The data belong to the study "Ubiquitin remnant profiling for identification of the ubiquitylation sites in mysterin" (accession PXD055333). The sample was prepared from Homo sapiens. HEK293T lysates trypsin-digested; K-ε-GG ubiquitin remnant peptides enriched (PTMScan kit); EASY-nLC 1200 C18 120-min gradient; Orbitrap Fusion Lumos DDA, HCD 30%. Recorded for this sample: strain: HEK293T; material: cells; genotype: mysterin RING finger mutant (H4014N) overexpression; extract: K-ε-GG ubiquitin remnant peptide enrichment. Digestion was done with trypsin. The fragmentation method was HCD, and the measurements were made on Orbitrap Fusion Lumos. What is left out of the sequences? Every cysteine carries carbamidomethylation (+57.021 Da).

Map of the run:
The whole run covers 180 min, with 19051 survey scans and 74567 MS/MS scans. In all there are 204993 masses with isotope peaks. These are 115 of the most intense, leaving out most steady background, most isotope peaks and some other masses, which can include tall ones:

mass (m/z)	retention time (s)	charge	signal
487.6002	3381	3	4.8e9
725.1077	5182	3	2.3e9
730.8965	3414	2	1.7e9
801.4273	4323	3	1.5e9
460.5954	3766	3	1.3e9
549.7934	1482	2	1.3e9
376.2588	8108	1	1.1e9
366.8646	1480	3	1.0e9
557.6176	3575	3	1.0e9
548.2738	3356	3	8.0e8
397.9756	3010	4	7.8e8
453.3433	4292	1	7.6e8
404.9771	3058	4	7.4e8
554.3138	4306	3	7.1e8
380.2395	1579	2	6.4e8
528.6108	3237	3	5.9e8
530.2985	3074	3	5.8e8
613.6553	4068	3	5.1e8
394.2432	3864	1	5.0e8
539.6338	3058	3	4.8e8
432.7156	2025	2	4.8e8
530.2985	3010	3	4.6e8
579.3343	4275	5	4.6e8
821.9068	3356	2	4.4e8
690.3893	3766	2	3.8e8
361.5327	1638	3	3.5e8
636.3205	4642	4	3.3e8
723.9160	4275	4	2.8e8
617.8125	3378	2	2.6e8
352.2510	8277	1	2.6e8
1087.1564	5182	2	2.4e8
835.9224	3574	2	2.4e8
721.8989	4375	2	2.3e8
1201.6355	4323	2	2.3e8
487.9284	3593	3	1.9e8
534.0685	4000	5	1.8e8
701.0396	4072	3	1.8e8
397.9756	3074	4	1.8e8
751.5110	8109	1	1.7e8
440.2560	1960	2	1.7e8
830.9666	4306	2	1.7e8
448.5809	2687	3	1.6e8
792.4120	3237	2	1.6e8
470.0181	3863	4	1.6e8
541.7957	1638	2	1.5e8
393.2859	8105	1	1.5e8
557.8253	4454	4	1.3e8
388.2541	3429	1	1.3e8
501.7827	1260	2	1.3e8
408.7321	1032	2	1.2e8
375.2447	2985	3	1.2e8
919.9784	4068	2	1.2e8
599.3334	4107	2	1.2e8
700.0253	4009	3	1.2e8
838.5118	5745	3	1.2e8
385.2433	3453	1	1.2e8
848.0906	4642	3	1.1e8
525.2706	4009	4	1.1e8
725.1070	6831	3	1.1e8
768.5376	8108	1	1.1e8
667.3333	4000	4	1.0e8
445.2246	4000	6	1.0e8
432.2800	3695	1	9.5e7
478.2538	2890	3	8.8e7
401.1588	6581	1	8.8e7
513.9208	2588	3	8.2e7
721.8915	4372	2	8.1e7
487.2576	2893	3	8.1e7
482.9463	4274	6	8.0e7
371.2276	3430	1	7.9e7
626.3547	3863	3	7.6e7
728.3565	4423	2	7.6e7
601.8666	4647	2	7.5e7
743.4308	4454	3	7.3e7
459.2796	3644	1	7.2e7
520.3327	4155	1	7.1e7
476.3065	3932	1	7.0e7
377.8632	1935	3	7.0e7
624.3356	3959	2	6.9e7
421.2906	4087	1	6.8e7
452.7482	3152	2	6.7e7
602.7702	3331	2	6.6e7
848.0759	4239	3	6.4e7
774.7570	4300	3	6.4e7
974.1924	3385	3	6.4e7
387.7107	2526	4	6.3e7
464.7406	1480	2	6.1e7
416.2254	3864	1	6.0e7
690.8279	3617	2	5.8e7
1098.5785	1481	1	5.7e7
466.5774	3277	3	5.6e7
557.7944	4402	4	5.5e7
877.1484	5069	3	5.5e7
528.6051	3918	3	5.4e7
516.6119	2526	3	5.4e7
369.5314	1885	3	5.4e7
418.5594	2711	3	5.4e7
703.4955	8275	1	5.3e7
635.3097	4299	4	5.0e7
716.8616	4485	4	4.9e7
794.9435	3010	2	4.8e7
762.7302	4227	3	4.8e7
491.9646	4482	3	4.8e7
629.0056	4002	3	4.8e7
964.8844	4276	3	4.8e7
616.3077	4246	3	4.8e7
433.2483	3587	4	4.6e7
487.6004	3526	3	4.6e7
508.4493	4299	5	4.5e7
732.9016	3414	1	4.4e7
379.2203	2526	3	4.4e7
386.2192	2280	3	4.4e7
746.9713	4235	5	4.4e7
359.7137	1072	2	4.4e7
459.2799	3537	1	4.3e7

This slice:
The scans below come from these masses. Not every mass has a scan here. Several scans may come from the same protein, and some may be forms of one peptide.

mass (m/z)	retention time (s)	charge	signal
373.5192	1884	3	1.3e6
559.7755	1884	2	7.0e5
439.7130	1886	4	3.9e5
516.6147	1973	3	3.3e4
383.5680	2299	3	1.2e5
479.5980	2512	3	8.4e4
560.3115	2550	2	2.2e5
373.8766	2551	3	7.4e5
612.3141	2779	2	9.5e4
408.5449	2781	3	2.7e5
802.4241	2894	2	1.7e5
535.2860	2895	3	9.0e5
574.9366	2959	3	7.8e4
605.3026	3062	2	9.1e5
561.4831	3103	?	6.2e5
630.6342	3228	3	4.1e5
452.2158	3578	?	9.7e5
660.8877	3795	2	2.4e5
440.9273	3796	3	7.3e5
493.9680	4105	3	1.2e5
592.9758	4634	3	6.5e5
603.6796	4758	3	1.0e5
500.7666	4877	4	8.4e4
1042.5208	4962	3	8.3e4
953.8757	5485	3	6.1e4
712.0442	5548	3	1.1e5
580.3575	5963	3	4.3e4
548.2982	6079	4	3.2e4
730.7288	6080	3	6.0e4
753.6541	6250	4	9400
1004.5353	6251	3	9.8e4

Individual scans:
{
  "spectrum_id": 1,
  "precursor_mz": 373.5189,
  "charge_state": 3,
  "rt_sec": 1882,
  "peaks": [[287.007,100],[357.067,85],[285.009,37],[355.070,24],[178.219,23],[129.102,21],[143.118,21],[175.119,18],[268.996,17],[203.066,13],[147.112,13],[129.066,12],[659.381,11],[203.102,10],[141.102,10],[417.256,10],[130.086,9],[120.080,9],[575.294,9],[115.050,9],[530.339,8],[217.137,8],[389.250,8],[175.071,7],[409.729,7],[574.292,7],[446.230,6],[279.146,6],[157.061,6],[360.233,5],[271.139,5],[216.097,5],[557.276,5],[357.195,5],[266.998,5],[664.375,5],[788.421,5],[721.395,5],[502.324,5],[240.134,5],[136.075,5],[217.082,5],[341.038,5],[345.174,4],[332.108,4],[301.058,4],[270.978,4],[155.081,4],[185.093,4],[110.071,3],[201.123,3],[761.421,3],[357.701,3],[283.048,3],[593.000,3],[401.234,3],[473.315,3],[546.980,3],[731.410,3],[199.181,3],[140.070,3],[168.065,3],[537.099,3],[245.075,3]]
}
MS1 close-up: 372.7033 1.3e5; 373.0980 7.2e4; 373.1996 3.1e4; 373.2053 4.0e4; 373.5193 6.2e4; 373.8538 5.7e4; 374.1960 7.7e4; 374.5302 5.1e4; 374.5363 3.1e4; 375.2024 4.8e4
Assignments:
| m/z | ion |
|---|---|
| 129.07 | b2 |
| 175.12 | y1 |
| 216.10 | b3 |
| 417.26 | y2 |
| 530.34 | y3 |
| 659.38 | y4 |
| 788.42 | y5 |
Suggested sequence: GASDEEIK[+114.0429]R
Probability correct: 90%
Not ruled out: nothing close

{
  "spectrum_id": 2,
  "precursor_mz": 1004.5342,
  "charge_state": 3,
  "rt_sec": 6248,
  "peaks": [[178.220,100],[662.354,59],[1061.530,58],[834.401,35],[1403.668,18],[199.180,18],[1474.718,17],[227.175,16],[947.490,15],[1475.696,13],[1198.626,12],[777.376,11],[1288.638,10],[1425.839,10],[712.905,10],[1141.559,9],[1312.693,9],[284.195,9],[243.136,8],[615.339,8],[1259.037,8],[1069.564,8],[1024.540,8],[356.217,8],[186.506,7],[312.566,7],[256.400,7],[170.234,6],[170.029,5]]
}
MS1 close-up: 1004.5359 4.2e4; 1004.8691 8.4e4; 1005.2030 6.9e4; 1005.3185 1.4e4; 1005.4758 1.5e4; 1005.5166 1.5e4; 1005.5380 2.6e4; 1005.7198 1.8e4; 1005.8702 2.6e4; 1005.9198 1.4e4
Assignments:
| m/z | ion |
|---|---|
| 199.18 | a2 |
| 227.18 | b2 |
| 284.20 | b3 |
| 356.22 | IEL internal |
| 662.35 | y6 |
| 712.91 | b12(2+) |
| 777.38 | y7 |
| 834.40 | y8 |
| 947.49 | y9 |
| 1024.54 | b18-NH3(2+) |
| 1061.53 | y10 |
| 1069.56 | b9 |
| 1288.64 | y12 |
| 1403.67 | y13 |
| 1474.72 | y14 |
Suggested sequence: LIGVANQK[+114.0429]MIELLADNINLGDPSSMLK
Probability correct: 90%
Not ruled out: nothing close

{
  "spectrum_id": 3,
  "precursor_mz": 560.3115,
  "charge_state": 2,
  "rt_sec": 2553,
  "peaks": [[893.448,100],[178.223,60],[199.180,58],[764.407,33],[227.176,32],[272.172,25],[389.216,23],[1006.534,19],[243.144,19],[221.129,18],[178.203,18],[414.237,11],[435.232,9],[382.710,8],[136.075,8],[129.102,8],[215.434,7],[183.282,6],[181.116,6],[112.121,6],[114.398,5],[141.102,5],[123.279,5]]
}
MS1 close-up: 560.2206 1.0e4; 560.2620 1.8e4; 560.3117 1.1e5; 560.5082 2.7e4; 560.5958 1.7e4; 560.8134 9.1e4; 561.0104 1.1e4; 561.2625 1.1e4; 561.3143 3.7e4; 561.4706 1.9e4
Assignments:
| m/z | ion |
|---|---|
| 136.08 | imm Y |
| 199.18 | a2 |
| 227.18 | b2 |
| 272.17 | y2 |
| 382.71 | y5(2+) |
| 435.23 | y3 |
| 764.41 | y5 |
| 893.45 | y6 |
| 1006.53 | y7 |
Suggested sequence: LLESK[+114.0429]YPR
Probability correct: 99%
Not ruled out: nothing close

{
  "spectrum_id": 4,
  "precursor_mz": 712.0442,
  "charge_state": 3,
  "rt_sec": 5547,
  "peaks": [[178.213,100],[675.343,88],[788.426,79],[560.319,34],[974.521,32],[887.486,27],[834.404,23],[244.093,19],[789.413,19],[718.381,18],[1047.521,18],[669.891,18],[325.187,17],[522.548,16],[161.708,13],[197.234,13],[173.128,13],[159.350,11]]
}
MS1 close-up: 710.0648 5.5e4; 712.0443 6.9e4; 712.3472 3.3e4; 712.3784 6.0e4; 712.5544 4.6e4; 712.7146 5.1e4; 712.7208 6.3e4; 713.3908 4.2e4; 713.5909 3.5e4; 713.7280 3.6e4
Assignments:
| m/z | ion |
|---|---|
| 244.09 | b3-H2O |
| 560.32 | y5 |
| 675.34 | y6 |
| 788.43 | y7 |
| 887.49 | y8 |
| 974.52 | y9 |
| 1047.52 | b9 |
Suggested sequence: SSSILK[+114.0429]GMELSVLDSLNAR
Probability correct: 90%
Not ruled out: nothing close

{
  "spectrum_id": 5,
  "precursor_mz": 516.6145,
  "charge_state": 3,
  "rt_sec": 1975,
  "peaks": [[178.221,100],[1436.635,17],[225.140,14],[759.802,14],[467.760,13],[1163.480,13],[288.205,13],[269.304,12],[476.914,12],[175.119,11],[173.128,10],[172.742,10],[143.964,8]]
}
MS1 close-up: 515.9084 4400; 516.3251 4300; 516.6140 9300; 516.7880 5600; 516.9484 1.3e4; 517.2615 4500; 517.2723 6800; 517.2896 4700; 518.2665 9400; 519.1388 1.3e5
Assignments:
| m/z | ion |
|---|---|
| 175.12 | y1 |
| 288.21 | y2 |
| 467.76 | y8(2+) |
Suggested sequence: K[+114.0429]KQDPPVTHDLR
Probability correct: 60%
Not ruled out: KK[+114.0429]QDPPVTHDLR - 25%
Localization is not certain.

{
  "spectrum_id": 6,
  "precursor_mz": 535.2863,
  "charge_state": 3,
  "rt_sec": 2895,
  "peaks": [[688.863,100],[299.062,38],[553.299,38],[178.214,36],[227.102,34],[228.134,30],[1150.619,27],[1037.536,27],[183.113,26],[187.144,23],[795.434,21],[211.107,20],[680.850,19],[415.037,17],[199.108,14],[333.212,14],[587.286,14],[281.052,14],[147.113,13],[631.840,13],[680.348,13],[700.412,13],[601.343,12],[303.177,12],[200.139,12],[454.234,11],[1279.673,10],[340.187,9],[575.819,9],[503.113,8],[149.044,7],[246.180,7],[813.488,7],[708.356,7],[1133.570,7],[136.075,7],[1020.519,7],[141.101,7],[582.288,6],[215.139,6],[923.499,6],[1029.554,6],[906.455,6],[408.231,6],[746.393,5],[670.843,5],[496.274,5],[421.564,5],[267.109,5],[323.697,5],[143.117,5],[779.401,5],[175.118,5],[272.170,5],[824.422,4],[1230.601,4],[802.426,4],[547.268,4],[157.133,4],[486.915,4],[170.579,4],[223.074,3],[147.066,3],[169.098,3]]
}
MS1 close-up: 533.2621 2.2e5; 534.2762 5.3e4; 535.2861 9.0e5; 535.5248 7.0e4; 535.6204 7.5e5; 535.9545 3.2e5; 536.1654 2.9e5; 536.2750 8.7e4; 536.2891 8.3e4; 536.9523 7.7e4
Assignments:
| m/z | ion |
|---|---|
| 136.08 | imm Y |
| 147.11 | y1 |
| 199.11 | PE-CO internal |
| 200.14 | a2 |
| 211.11 | b2-NH3 |
| 227.10 | PE internal |
| 228.13 | b2 |
| 246.18 | y2 |
| 333.21 | y3 |
| 340.19 | PEL internal |
| 454.23 | b4 |
| 496.27 | y4 |
| 553.30 | y5 |
| 575.82 | y9(2+) |
| 582.29 | PELNQ internal |
| 670.84 | b11-H2O(2+) |
| 680.35 | y11-NH3(2+) |
| 680.85 | y11-NH3(2+) 13C |
| 688.86 | y11(2+) |
| 795.43 | y6 |
| 802.43 | parent(2+) |
| 824.42 | PELNQK[+114.0429] internal |
| 906.46 | y7-NH3 |
| 923.50 | y7 |
| 1020.52 | y8-NH3 |
| 1037.54 | y8 |
| 1150.62 | y9 |
| 1279.67 | y10 |
Suggested sequence: INPELNQK[+114.0429]GYSVK
Probability correct: 99%
Not ruled out: nothing close

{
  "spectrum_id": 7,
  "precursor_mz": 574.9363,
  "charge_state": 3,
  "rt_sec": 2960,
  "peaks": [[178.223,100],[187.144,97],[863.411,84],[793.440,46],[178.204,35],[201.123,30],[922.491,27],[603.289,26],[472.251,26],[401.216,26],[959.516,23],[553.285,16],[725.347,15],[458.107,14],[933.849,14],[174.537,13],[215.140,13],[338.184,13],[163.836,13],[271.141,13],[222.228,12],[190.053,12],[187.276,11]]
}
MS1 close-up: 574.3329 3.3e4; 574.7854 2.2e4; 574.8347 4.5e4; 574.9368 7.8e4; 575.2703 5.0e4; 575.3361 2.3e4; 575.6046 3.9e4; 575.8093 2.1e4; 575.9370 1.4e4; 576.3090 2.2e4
Assignments:
| m/z | ion |
|---|---|
| 187.14 | a2 |
| 215.14 | b2 |
| 401.22 | y3 |
| 472.25 | y4 |
| 553.29 | y8(2+) |
| 603.29 | y5 |
| 863.41 | y7 |
Suggested sequence: TIDAGCK[+114.0429]PYMAPER
Probability correct: 90%
Not ruled out: nothing close

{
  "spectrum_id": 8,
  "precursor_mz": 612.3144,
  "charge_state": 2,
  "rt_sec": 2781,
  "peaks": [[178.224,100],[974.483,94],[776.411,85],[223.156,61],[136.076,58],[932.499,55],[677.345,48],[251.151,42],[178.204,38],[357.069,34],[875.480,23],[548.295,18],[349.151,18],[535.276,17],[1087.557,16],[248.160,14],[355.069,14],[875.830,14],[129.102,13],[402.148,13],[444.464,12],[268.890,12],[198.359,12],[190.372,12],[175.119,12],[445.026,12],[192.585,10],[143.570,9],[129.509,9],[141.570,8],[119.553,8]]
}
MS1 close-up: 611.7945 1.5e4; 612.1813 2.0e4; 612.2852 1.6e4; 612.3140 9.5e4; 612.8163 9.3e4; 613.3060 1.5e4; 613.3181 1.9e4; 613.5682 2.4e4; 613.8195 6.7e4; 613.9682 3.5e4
Assignments:
| m/z | ion |
|---|---|
| 136.08 | imm Y |
| 175.12 | y1 |
| 349.15 | b4 |
| 548.30 | y3 |
| 677.35 | y4 |
| 776.41 | y5 |
| 875.48 | y6 |
| 932.50 | y7 |
Suggested sequence: GAYGVVEK[+114.0429]MR
Probability correct: 99%
Not ruled out: nothing close

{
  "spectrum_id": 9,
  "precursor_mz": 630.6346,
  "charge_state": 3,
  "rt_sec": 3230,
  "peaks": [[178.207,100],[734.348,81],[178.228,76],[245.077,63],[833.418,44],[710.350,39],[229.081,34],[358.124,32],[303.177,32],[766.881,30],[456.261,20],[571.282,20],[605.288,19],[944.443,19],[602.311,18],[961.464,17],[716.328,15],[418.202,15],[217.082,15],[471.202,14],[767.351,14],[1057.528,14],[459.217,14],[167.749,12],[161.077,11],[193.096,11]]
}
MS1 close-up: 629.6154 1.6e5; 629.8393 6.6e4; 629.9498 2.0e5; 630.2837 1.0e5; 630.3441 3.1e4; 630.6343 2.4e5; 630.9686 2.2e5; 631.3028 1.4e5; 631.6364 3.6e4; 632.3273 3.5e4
Assignments:
| m/z | ion |
|---|---|
| 217.08 | SE internal |
| 229.08 | b2 |
| 245.08 | DE internal |
| 358.12 | b3 |
| 456.26 | y4 |
| 459.22 | SEK[+114.0429] internal |
| 471.20 | b4 |
| 571.28 | y5 |
| 602.31 | y9(2+) |
| 710.35 | y11(2+) |
| 716.33 | y6-H2O |
| 734.35 | y6 |
| 766.88 | y12(2+) |
| 833.42 | y7 |
| 944.44 | y8-NH3 |
| 961.46 | y8 |
Suggested sequence: [+42.0106]-ADELSEK[+114.0429]QVYDAHTK
Probability correct: 99%
Not ruled out: nothing close

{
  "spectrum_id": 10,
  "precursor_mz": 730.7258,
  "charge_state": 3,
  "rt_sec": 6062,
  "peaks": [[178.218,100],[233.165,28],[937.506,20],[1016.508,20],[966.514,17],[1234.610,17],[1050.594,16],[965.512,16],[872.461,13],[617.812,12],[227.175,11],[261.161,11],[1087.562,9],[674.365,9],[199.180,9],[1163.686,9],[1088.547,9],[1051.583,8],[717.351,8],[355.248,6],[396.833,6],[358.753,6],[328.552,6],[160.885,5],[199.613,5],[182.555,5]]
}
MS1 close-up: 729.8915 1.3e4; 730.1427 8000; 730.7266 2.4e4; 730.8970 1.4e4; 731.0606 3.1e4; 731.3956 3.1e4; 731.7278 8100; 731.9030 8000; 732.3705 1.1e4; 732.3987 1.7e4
Assignments:
| m/z | ion |
|---|---|
| 233.17 | a2 |
| 261.16 | b2 |
| 872.46 | y15(2+) |
| 937.51 | y8 |
| 965.51 | y17(2+) |
| 1050.59 | y9 |
| 1163.69 | y10 |
Suggested sequence: FLSVSFMSQLLSSNNFLKK
Probability correct: 90%
Not ruled out: nothing close

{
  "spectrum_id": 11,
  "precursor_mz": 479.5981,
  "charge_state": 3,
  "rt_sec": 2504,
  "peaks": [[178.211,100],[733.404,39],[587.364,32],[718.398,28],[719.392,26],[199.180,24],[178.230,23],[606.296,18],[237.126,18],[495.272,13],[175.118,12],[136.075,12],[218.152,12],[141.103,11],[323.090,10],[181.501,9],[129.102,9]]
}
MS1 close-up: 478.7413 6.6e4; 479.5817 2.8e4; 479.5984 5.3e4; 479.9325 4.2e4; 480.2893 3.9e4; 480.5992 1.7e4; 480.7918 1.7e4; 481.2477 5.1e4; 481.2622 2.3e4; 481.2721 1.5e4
Assignments:
| m/z | ion |
|---|---|
| 175.12 | y1 |
| 587.36 | y4 |
| 606.30 | b6 |
| 718.40 | y5 |
| 719.39 | b7 |
Suggested sequence: HVPSGQIMAVK[+114.0429]R
Probability correct: 90%
Not ruled out: nothing close

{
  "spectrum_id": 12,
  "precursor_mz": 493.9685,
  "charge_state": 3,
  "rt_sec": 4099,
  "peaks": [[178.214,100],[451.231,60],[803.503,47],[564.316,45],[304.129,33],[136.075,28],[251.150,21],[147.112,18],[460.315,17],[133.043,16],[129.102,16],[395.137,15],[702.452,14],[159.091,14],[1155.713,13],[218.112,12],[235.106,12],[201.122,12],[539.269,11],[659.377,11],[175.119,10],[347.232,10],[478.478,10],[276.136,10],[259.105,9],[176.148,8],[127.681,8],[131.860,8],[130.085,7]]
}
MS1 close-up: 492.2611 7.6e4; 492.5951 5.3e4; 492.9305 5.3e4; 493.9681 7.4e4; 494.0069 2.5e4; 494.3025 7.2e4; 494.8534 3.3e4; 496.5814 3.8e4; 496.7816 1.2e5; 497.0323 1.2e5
Assignments:
| m/z | ion |
|---|---|
| 129.10 | y1-H2O |
| 130.09 | y1-NH3 |
| 147.11 | y1 |
| 251.15 | b2 |
| 347.23 | y3 |
| 451.23 | b4 |
| 460.32 | y4 |
| 564.32 | b5 |
| 702.45 | y5 |
| 803.50 | y6 |
Suggested sequence: HLEAILTK[+114.0429]ISLK
Probability correct: 99%
Not ruled out: nothing close

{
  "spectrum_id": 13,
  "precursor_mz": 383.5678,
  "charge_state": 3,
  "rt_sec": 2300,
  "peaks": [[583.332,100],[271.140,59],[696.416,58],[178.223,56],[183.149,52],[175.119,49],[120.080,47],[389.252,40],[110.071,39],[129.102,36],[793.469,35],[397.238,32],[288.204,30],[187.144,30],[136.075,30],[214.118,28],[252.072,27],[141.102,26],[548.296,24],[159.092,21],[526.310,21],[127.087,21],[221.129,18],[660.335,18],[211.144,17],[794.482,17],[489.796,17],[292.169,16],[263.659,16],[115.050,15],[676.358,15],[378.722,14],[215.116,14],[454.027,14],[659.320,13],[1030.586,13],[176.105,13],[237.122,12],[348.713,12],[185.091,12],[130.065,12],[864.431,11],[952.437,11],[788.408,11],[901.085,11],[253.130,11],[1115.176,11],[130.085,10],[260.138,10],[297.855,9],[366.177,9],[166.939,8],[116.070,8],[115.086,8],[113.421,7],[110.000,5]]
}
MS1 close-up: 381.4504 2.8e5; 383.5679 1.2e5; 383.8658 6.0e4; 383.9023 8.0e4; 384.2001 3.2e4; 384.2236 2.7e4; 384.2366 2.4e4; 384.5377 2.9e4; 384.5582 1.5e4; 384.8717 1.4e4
Assignments:
| m/z | ion |
|---|---|
| 110.07 | imm H |
| 175.12 | y1 |
| 263.66 | y4(2+) |
| 288.20 | y2 |
| 292.17 | y5(2+) |
| 348.71 | y6(2+) |
| 389.25 | y3 |
| 397.24 | y7(2+) |
| 526.31 | y4 |
| 583.33 | y5 |
| 696.42 | y6 |
| 793.47 | y7 |
Suggested sequence: IK[+114.0429]PLGHTLR
Probability correct: 99%
Not ruled out: nothing close

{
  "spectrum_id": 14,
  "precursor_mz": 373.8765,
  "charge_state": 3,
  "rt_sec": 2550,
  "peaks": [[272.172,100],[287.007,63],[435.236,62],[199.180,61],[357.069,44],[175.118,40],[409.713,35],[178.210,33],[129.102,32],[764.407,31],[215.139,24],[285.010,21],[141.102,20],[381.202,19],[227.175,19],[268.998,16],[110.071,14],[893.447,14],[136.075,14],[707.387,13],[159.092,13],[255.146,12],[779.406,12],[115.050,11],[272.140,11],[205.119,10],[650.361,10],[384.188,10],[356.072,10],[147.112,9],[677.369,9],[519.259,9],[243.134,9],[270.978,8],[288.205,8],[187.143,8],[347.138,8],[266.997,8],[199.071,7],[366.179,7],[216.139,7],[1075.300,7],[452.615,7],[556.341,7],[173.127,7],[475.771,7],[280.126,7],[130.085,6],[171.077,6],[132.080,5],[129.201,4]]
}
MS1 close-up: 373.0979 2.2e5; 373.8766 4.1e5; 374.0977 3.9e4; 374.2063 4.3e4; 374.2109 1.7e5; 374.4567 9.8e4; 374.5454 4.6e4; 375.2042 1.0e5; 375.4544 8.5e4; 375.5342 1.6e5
The same neutral mass as scan 3, in a different charge state and at about the same time. The peaks in common include that scan's b2, y2, y3, y5 and y6.
Assignments:
| m/z | ion |
|---|---|
| 136.08 | imm Y |
| 175.12 | y1 |
| 199.18 | a2 |
| 227.18 | b2 |
| 255.15 | y2-NH3 |
| 272.17 | y2 |
| 435.24 | y3 |
| 677.37 | y4 |
| 764.41 | y5 |
| 893.45 | y6 |
Suggested sequence: LLESK[+114.0429]YPR
Probability correct: 99%
Not ruled out: nothing close

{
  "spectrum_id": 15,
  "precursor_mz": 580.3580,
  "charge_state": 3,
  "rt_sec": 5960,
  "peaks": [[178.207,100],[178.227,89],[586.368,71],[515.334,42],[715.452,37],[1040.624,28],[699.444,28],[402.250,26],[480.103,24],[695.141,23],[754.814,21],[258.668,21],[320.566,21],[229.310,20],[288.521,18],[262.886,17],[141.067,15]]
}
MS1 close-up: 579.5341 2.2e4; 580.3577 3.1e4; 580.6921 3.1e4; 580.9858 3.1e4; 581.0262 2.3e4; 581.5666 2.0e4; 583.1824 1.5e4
Assignments:
| m/z | ion |
|---|---|
| 402.25 | y3 |
| 515.33 | y4 |
| 586.37 | y5 |
| 699.44 | y6 |
| 715.45 | b5 |
| 1040.62 | b8 |
Suggested sequence: FLK[+114.0429]LVPDLLAIVQR
Probability correct: 90%
Not ruled out: nothing close

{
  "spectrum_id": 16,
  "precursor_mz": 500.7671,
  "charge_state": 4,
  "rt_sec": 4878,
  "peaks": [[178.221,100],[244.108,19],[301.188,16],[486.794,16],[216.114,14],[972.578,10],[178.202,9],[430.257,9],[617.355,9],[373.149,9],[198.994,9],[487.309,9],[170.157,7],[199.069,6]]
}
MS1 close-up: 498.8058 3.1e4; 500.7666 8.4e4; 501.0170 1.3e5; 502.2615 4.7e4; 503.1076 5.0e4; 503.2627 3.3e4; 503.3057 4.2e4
Assignments:
| m/z | ion |
|---|---|
| 216.11 | a2 |
| 244.11 | b2 |
| 301.19 | y3 |
| 373.15 | b3 |
| 430.26 | y7(2+) |
| 486.79 | y8(2+) |
| 617.36 | y6 |
| 972.58 | y8 |
Suggested sequence: GWEEALENVIK[+114.0429]STKPGK
Probability correct: 85%
Not ruled out: GWEEALENVIKSTK[+114.0429]PGK - 5%
Localization is not certain.

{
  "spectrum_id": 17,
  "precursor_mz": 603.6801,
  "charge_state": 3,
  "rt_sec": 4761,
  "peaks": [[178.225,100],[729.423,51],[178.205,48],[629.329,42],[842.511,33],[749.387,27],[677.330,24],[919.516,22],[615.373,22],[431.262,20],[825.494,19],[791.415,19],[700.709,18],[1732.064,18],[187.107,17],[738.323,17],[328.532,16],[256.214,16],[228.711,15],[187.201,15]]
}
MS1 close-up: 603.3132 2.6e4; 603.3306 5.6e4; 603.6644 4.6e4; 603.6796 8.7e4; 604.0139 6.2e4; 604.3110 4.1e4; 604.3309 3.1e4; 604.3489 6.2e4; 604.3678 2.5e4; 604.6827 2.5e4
Assignments:
| m/z | ion |
|---|---|
| 187.11 | a2 |
| 431.26 | y4 |
| 615.37 | y6 |
| 729.42 | y7 |
| 825.49 | y8-NH3 |
| 842.51 | y8 |
Suggested sequence: DVK[+114.0429]PSNVLINALGQVK
Probability correct: 90%
Not ruled out: nothing close

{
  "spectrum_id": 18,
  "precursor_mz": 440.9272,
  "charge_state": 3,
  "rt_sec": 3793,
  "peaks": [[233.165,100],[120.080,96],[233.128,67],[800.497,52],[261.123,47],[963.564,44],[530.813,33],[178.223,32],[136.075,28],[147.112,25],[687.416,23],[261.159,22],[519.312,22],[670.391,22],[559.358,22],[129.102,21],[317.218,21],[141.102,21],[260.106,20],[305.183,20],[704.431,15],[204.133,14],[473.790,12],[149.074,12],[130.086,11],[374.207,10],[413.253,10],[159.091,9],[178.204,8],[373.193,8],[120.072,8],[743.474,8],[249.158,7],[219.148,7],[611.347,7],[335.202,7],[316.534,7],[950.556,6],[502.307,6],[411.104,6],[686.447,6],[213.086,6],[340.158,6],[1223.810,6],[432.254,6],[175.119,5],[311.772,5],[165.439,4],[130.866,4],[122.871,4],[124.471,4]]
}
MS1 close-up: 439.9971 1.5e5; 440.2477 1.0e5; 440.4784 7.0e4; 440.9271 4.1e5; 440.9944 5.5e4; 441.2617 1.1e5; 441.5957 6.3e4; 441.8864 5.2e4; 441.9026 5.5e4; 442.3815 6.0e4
Assignments:
| m/z | ion |
|---|---|
| 120.08 | imm F |
| 129.10 | y1-H2O |
| 130.09 | y1-NH3 |
| 136.08 | imm Y |
| 147.11 | y1 |
| 233.13 | PY-CO internal |
| 233.17 | a2 |
| 261.12 | PY internal |
| 261.16 | b2 |
| 317.22 | y3 |
| 374.21 | PYI internal |
| 413.25 | K[+114.0429]GL internal |
| 530.81 | y8(2+) |
| 559.36 | y4 |
| 670.39 | y5-NH3 |
| 687.42 | y5 |
| 800.50 | y6 |
| 963.56 | y7 |
Suggested sequence: LFPYIQK[+114.0429]GLK
Probability correct: 99%
Not ruled out: nothing close

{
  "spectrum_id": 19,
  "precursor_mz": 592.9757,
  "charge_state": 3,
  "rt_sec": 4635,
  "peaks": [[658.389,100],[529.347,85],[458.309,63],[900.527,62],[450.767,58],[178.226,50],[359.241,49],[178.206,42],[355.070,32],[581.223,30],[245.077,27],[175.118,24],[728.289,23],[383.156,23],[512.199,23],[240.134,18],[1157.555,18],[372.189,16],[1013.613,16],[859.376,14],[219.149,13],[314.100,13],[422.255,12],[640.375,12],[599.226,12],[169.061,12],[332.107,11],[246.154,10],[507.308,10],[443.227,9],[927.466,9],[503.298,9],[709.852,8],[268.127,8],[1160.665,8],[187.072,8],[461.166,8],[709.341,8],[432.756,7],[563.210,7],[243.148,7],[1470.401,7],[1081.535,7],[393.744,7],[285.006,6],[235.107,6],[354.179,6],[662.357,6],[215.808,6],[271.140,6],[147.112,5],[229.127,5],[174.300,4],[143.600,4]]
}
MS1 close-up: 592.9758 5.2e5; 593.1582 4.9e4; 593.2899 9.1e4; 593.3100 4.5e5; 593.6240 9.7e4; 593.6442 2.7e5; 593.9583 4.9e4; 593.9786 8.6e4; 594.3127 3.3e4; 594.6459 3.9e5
Assignments:
| m/z | ion |
|---|---|
| 169.06 | b2-H2O |
| 175.12 | y1 |
| 187.07 | b2 |
| 229.13 | y2-NH3 |
| 235.11 | SF internal |
| 245.08 | DE internal |
| 246.15 | y2 |
| 268.13 | b3-H2O |
| 314.10 | DES-H2O internal |
| 332.11 | DES internal |
| 354.18 | K[+114.0429]E-H2O internal |
| 359.24 | y3 |
| 372.19 | K[+114.0429]E internal |
| 383.16 | b4-H2O |
| 443.23 | K[+114.0429]EA internal |
| 450.77 | y7(2+) |
| 458.31 | y4 |
| 503.30 | FIK[+114.0429] internal |
| 507.31 | y8(2+) |
| 512.20 | b5-H2O |
| 529.35 | y5 |
| 599.23 | b6-H2O |
| 640.38 | y6-H2O |
| 658.39 | y6 |
| 859.38 | b8-H2O |
| 900.53 | y7 |
| 1013.61 | y8 |
Suggested sequence: EGVDESFIK[+114.0429]EAVLAR
Probability correct: 99%
Not ruled out: nothing close

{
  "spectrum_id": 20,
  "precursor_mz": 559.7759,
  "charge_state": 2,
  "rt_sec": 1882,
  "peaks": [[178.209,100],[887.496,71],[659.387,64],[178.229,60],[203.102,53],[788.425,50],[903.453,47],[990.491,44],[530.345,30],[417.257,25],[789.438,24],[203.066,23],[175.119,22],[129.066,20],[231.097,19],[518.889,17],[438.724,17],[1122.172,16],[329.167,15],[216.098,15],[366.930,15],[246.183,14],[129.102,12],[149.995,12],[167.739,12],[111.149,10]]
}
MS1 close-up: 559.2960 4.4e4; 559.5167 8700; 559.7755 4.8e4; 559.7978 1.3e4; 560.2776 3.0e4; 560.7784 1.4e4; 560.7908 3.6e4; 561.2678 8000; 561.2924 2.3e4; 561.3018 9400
The same neutral mass as scan 1, at another charge and at about the same time. Shared peaks include scan 1's b2, b3, y1, y2, y3, y4 and y5.
Assignments:
| m/z | ion |
|---|---|
| 129.07 | b2 |
| 175.12 | y1 |
| 216.10 | b3 |
| 417.26 | y2 |
| 530.35 | y3 |
| 659.39 | y4 |
| 788.43 | y5 |
| 903.45 | y6 |
| 990.49 | y7 |
Suggested sequence: GASDEEIK[+114.0429]R
Probability correct: 99%
Not ruled out: nothing close

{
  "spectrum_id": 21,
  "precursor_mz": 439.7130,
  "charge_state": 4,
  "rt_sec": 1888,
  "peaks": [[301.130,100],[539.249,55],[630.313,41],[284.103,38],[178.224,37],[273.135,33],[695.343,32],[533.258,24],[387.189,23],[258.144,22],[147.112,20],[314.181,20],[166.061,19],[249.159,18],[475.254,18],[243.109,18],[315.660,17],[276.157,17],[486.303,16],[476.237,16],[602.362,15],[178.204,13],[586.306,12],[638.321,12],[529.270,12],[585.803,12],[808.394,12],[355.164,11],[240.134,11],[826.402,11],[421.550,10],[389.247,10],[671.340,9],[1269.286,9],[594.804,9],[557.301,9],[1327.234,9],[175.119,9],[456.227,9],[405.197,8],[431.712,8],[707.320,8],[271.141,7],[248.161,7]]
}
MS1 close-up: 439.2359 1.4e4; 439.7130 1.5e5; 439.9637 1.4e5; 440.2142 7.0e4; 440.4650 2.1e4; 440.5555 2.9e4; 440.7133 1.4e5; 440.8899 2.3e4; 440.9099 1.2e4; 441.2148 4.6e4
Assignments:
| m/z | ion |
|---|---|
| 147.11 | y1 |
| 258.14 | y2-H2O |
| 273.14 | a2 |
| 276.16 | y2 |
| 301.13 | b2 |
| 315.66 | y6(2+) |
| 355.16 | EPGA internal |
| 387.19 | y3-H2O |
| 405.20 | y3 |
| 476.24 | y4 |
| 533.26 | y5 |
| 630.31 | y6 |
Suggested sequence: YHPDKNK[+114.0429]EPGAEEK
Probability correct: 60%
Not ruled out: YHPDK[+114.0429]NKEPGAEEK - 40%
Localization is not certain.

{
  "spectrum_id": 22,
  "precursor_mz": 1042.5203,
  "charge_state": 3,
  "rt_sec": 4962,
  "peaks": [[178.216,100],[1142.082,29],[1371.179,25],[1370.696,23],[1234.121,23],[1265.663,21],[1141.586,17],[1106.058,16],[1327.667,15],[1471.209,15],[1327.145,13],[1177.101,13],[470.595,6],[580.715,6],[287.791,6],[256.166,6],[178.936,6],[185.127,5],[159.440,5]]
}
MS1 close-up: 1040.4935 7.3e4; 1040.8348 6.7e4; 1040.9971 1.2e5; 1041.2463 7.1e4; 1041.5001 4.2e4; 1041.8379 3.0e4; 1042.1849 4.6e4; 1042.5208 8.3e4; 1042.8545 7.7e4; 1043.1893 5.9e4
Assignments:
| m/z | ion |
|---|---|
| 185.13 | b2 |
| 256.17 | b3 |
| 1106.06 | y18(2+) |
| 1141.59 | y19(2+) |
| 1142.08 | y19(2+) 13C |
| 1177.10 | y20(2+) |
| 1234.12 | y21(2+) |
| 1327.15 | y22(2+) |
| 1370.70 | y23(2+) |
Suggested sequence: ALAESWNAAFLESSAK[+114.0429]ENQTAVDVFRR at M+1
Probability correct: 90%
Not ruled out: nothing close

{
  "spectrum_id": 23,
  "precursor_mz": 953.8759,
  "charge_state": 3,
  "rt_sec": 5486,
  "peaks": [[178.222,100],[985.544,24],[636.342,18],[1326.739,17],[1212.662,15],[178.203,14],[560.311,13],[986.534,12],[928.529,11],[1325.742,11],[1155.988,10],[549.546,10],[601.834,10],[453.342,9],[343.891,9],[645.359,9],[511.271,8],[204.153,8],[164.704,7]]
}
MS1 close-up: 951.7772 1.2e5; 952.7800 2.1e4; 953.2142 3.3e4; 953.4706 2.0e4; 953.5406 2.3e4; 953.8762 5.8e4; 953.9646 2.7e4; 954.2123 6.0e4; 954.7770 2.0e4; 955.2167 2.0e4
Assignments:
| m/z | ion |
|---|---|
| 560.31 | b11(2+) |
| 601.83 | b12-H2O(2+) |
| 645.36 | y4 |
| 928.53 | y7 |
| 985.54 | y8 |
| 1212.66 | y10 |
| 1325.74 | y11 |
| 1326.74 | y11 13C |
Suggested sequence: HQLASISSPVVTSLLINLGSPVK[+114.0429]EVR at M+1
Probability correct: 60%
Not ruled out: nothing close

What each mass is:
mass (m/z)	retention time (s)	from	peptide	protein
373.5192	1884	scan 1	GASDEEIK[+114.0429]R	DNAJB1
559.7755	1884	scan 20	GASDEEIK[+114.0429]R	DNAJB1
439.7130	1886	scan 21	YHPDKNK[+114.0429]EPGAEEK (site uncertain)	DNAJB1
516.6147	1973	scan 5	K[+114.0429]KQDPPVTHDLR (site uncertain)	DNAJB1
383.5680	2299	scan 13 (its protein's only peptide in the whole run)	IK[+114.0429]PLGHTLR	DOLK (rests on one peptide)
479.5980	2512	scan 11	HVPSGQIMAVK[+114.0429]R	MAP2K6
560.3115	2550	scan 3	LLESK[+114.0429]YPR	HEATR1
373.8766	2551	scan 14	LLESK[+114.0429]YPR	HEATR1
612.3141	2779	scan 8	GAYGVVEK[+114.0429]MR	MAP2K6
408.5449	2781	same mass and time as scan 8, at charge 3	GAYGVVEK[+114.0429]MR	MAP2K6
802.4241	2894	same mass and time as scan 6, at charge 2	INPELNQK[+114.0429]GYSVK	MAP2K6
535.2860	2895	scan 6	INPELNQK[+114.0429]GYSVK	MAP2K6
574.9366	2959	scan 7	TIDAGCK[+114.0429]PYMAPER	MAP2K6
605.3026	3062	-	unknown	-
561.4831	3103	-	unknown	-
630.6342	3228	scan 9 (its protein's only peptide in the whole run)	[+42.0106]-ADELSEK[+114.0429]QVYDAHTK	CAV1 (rests on one peptide)
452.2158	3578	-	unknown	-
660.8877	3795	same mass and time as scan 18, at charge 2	LFPYIQK[+114.0429]GLK	HEATR1
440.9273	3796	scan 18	LFPYIQK[+114.0429]GLK	HEATR1
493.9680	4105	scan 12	HLEAILTK[+114.0429]ISLK	HEATR1
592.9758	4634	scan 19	EGVDESFIK[+114.0429]EAVLAR	HEATR1
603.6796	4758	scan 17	DVK[+114.0429]PSNVLINALGQVK	MAP2K6
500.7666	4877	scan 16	GWEEALENVIK[+114.0429]STKPGK (site uncertain)	HEATR1
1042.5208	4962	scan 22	ALAESWNAAFLESSAK[+114.0429]ENQTAVDVFRR at M+1	RHEB
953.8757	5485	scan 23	HQLASISSPVVTSLLINLGSPVK[+114.0429]EVR at M+1 (uncertain)	HEATR1, if the peptide is right
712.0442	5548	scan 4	SSSILK[+114.0429]GMELSVLDSLNAR	AP3D1
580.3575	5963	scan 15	FLK[+114.0429]LVPDLLAIVQR	HEATR1
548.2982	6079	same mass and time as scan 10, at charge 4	FLSVSFMSQLLSSNNFLKK	HEATR1
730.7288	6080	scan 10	FLSVSFMSQLLSSNNFLKK	HEATR1
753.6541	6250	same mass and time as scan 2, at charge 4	LIGVANQK[+114.0429]MIELLADNINLGDPSSMLK	HEATR1
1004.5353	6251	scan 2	LIGVANQK[+114.0429]MIELLADNINLGDPSSMLK	HEATR1

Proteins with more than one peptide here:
- Scans 1, 5, 20 and 21: 3 peptides of DnaJ homolog subfamily B member 1 (DNAJB1, P25685). These scans cover residues 14-22, 31-44 and 158-169 of its 340 residues.
- Scans 2, 3, 10, 12, 14, 15, 16, 18 and 19: 8 peptides of HEAT repeat-containing protein 1 (HEATR1, Q9H583). These scans cover residues 242-251, 378-389, 431-438, 511-525, 639-682, 1515-1533 and 1641-1654 of its 2144 residues. Scan 23 may belong here too.
- Scans 6, 7, 8, 11 and 17: 5 peptides of Dual specificity mitogen-activated protein kinase kinase 6 (MAP2K6, P52564). These scans cover residues 62-83, 179-194 and 211-237 of its 334 residues.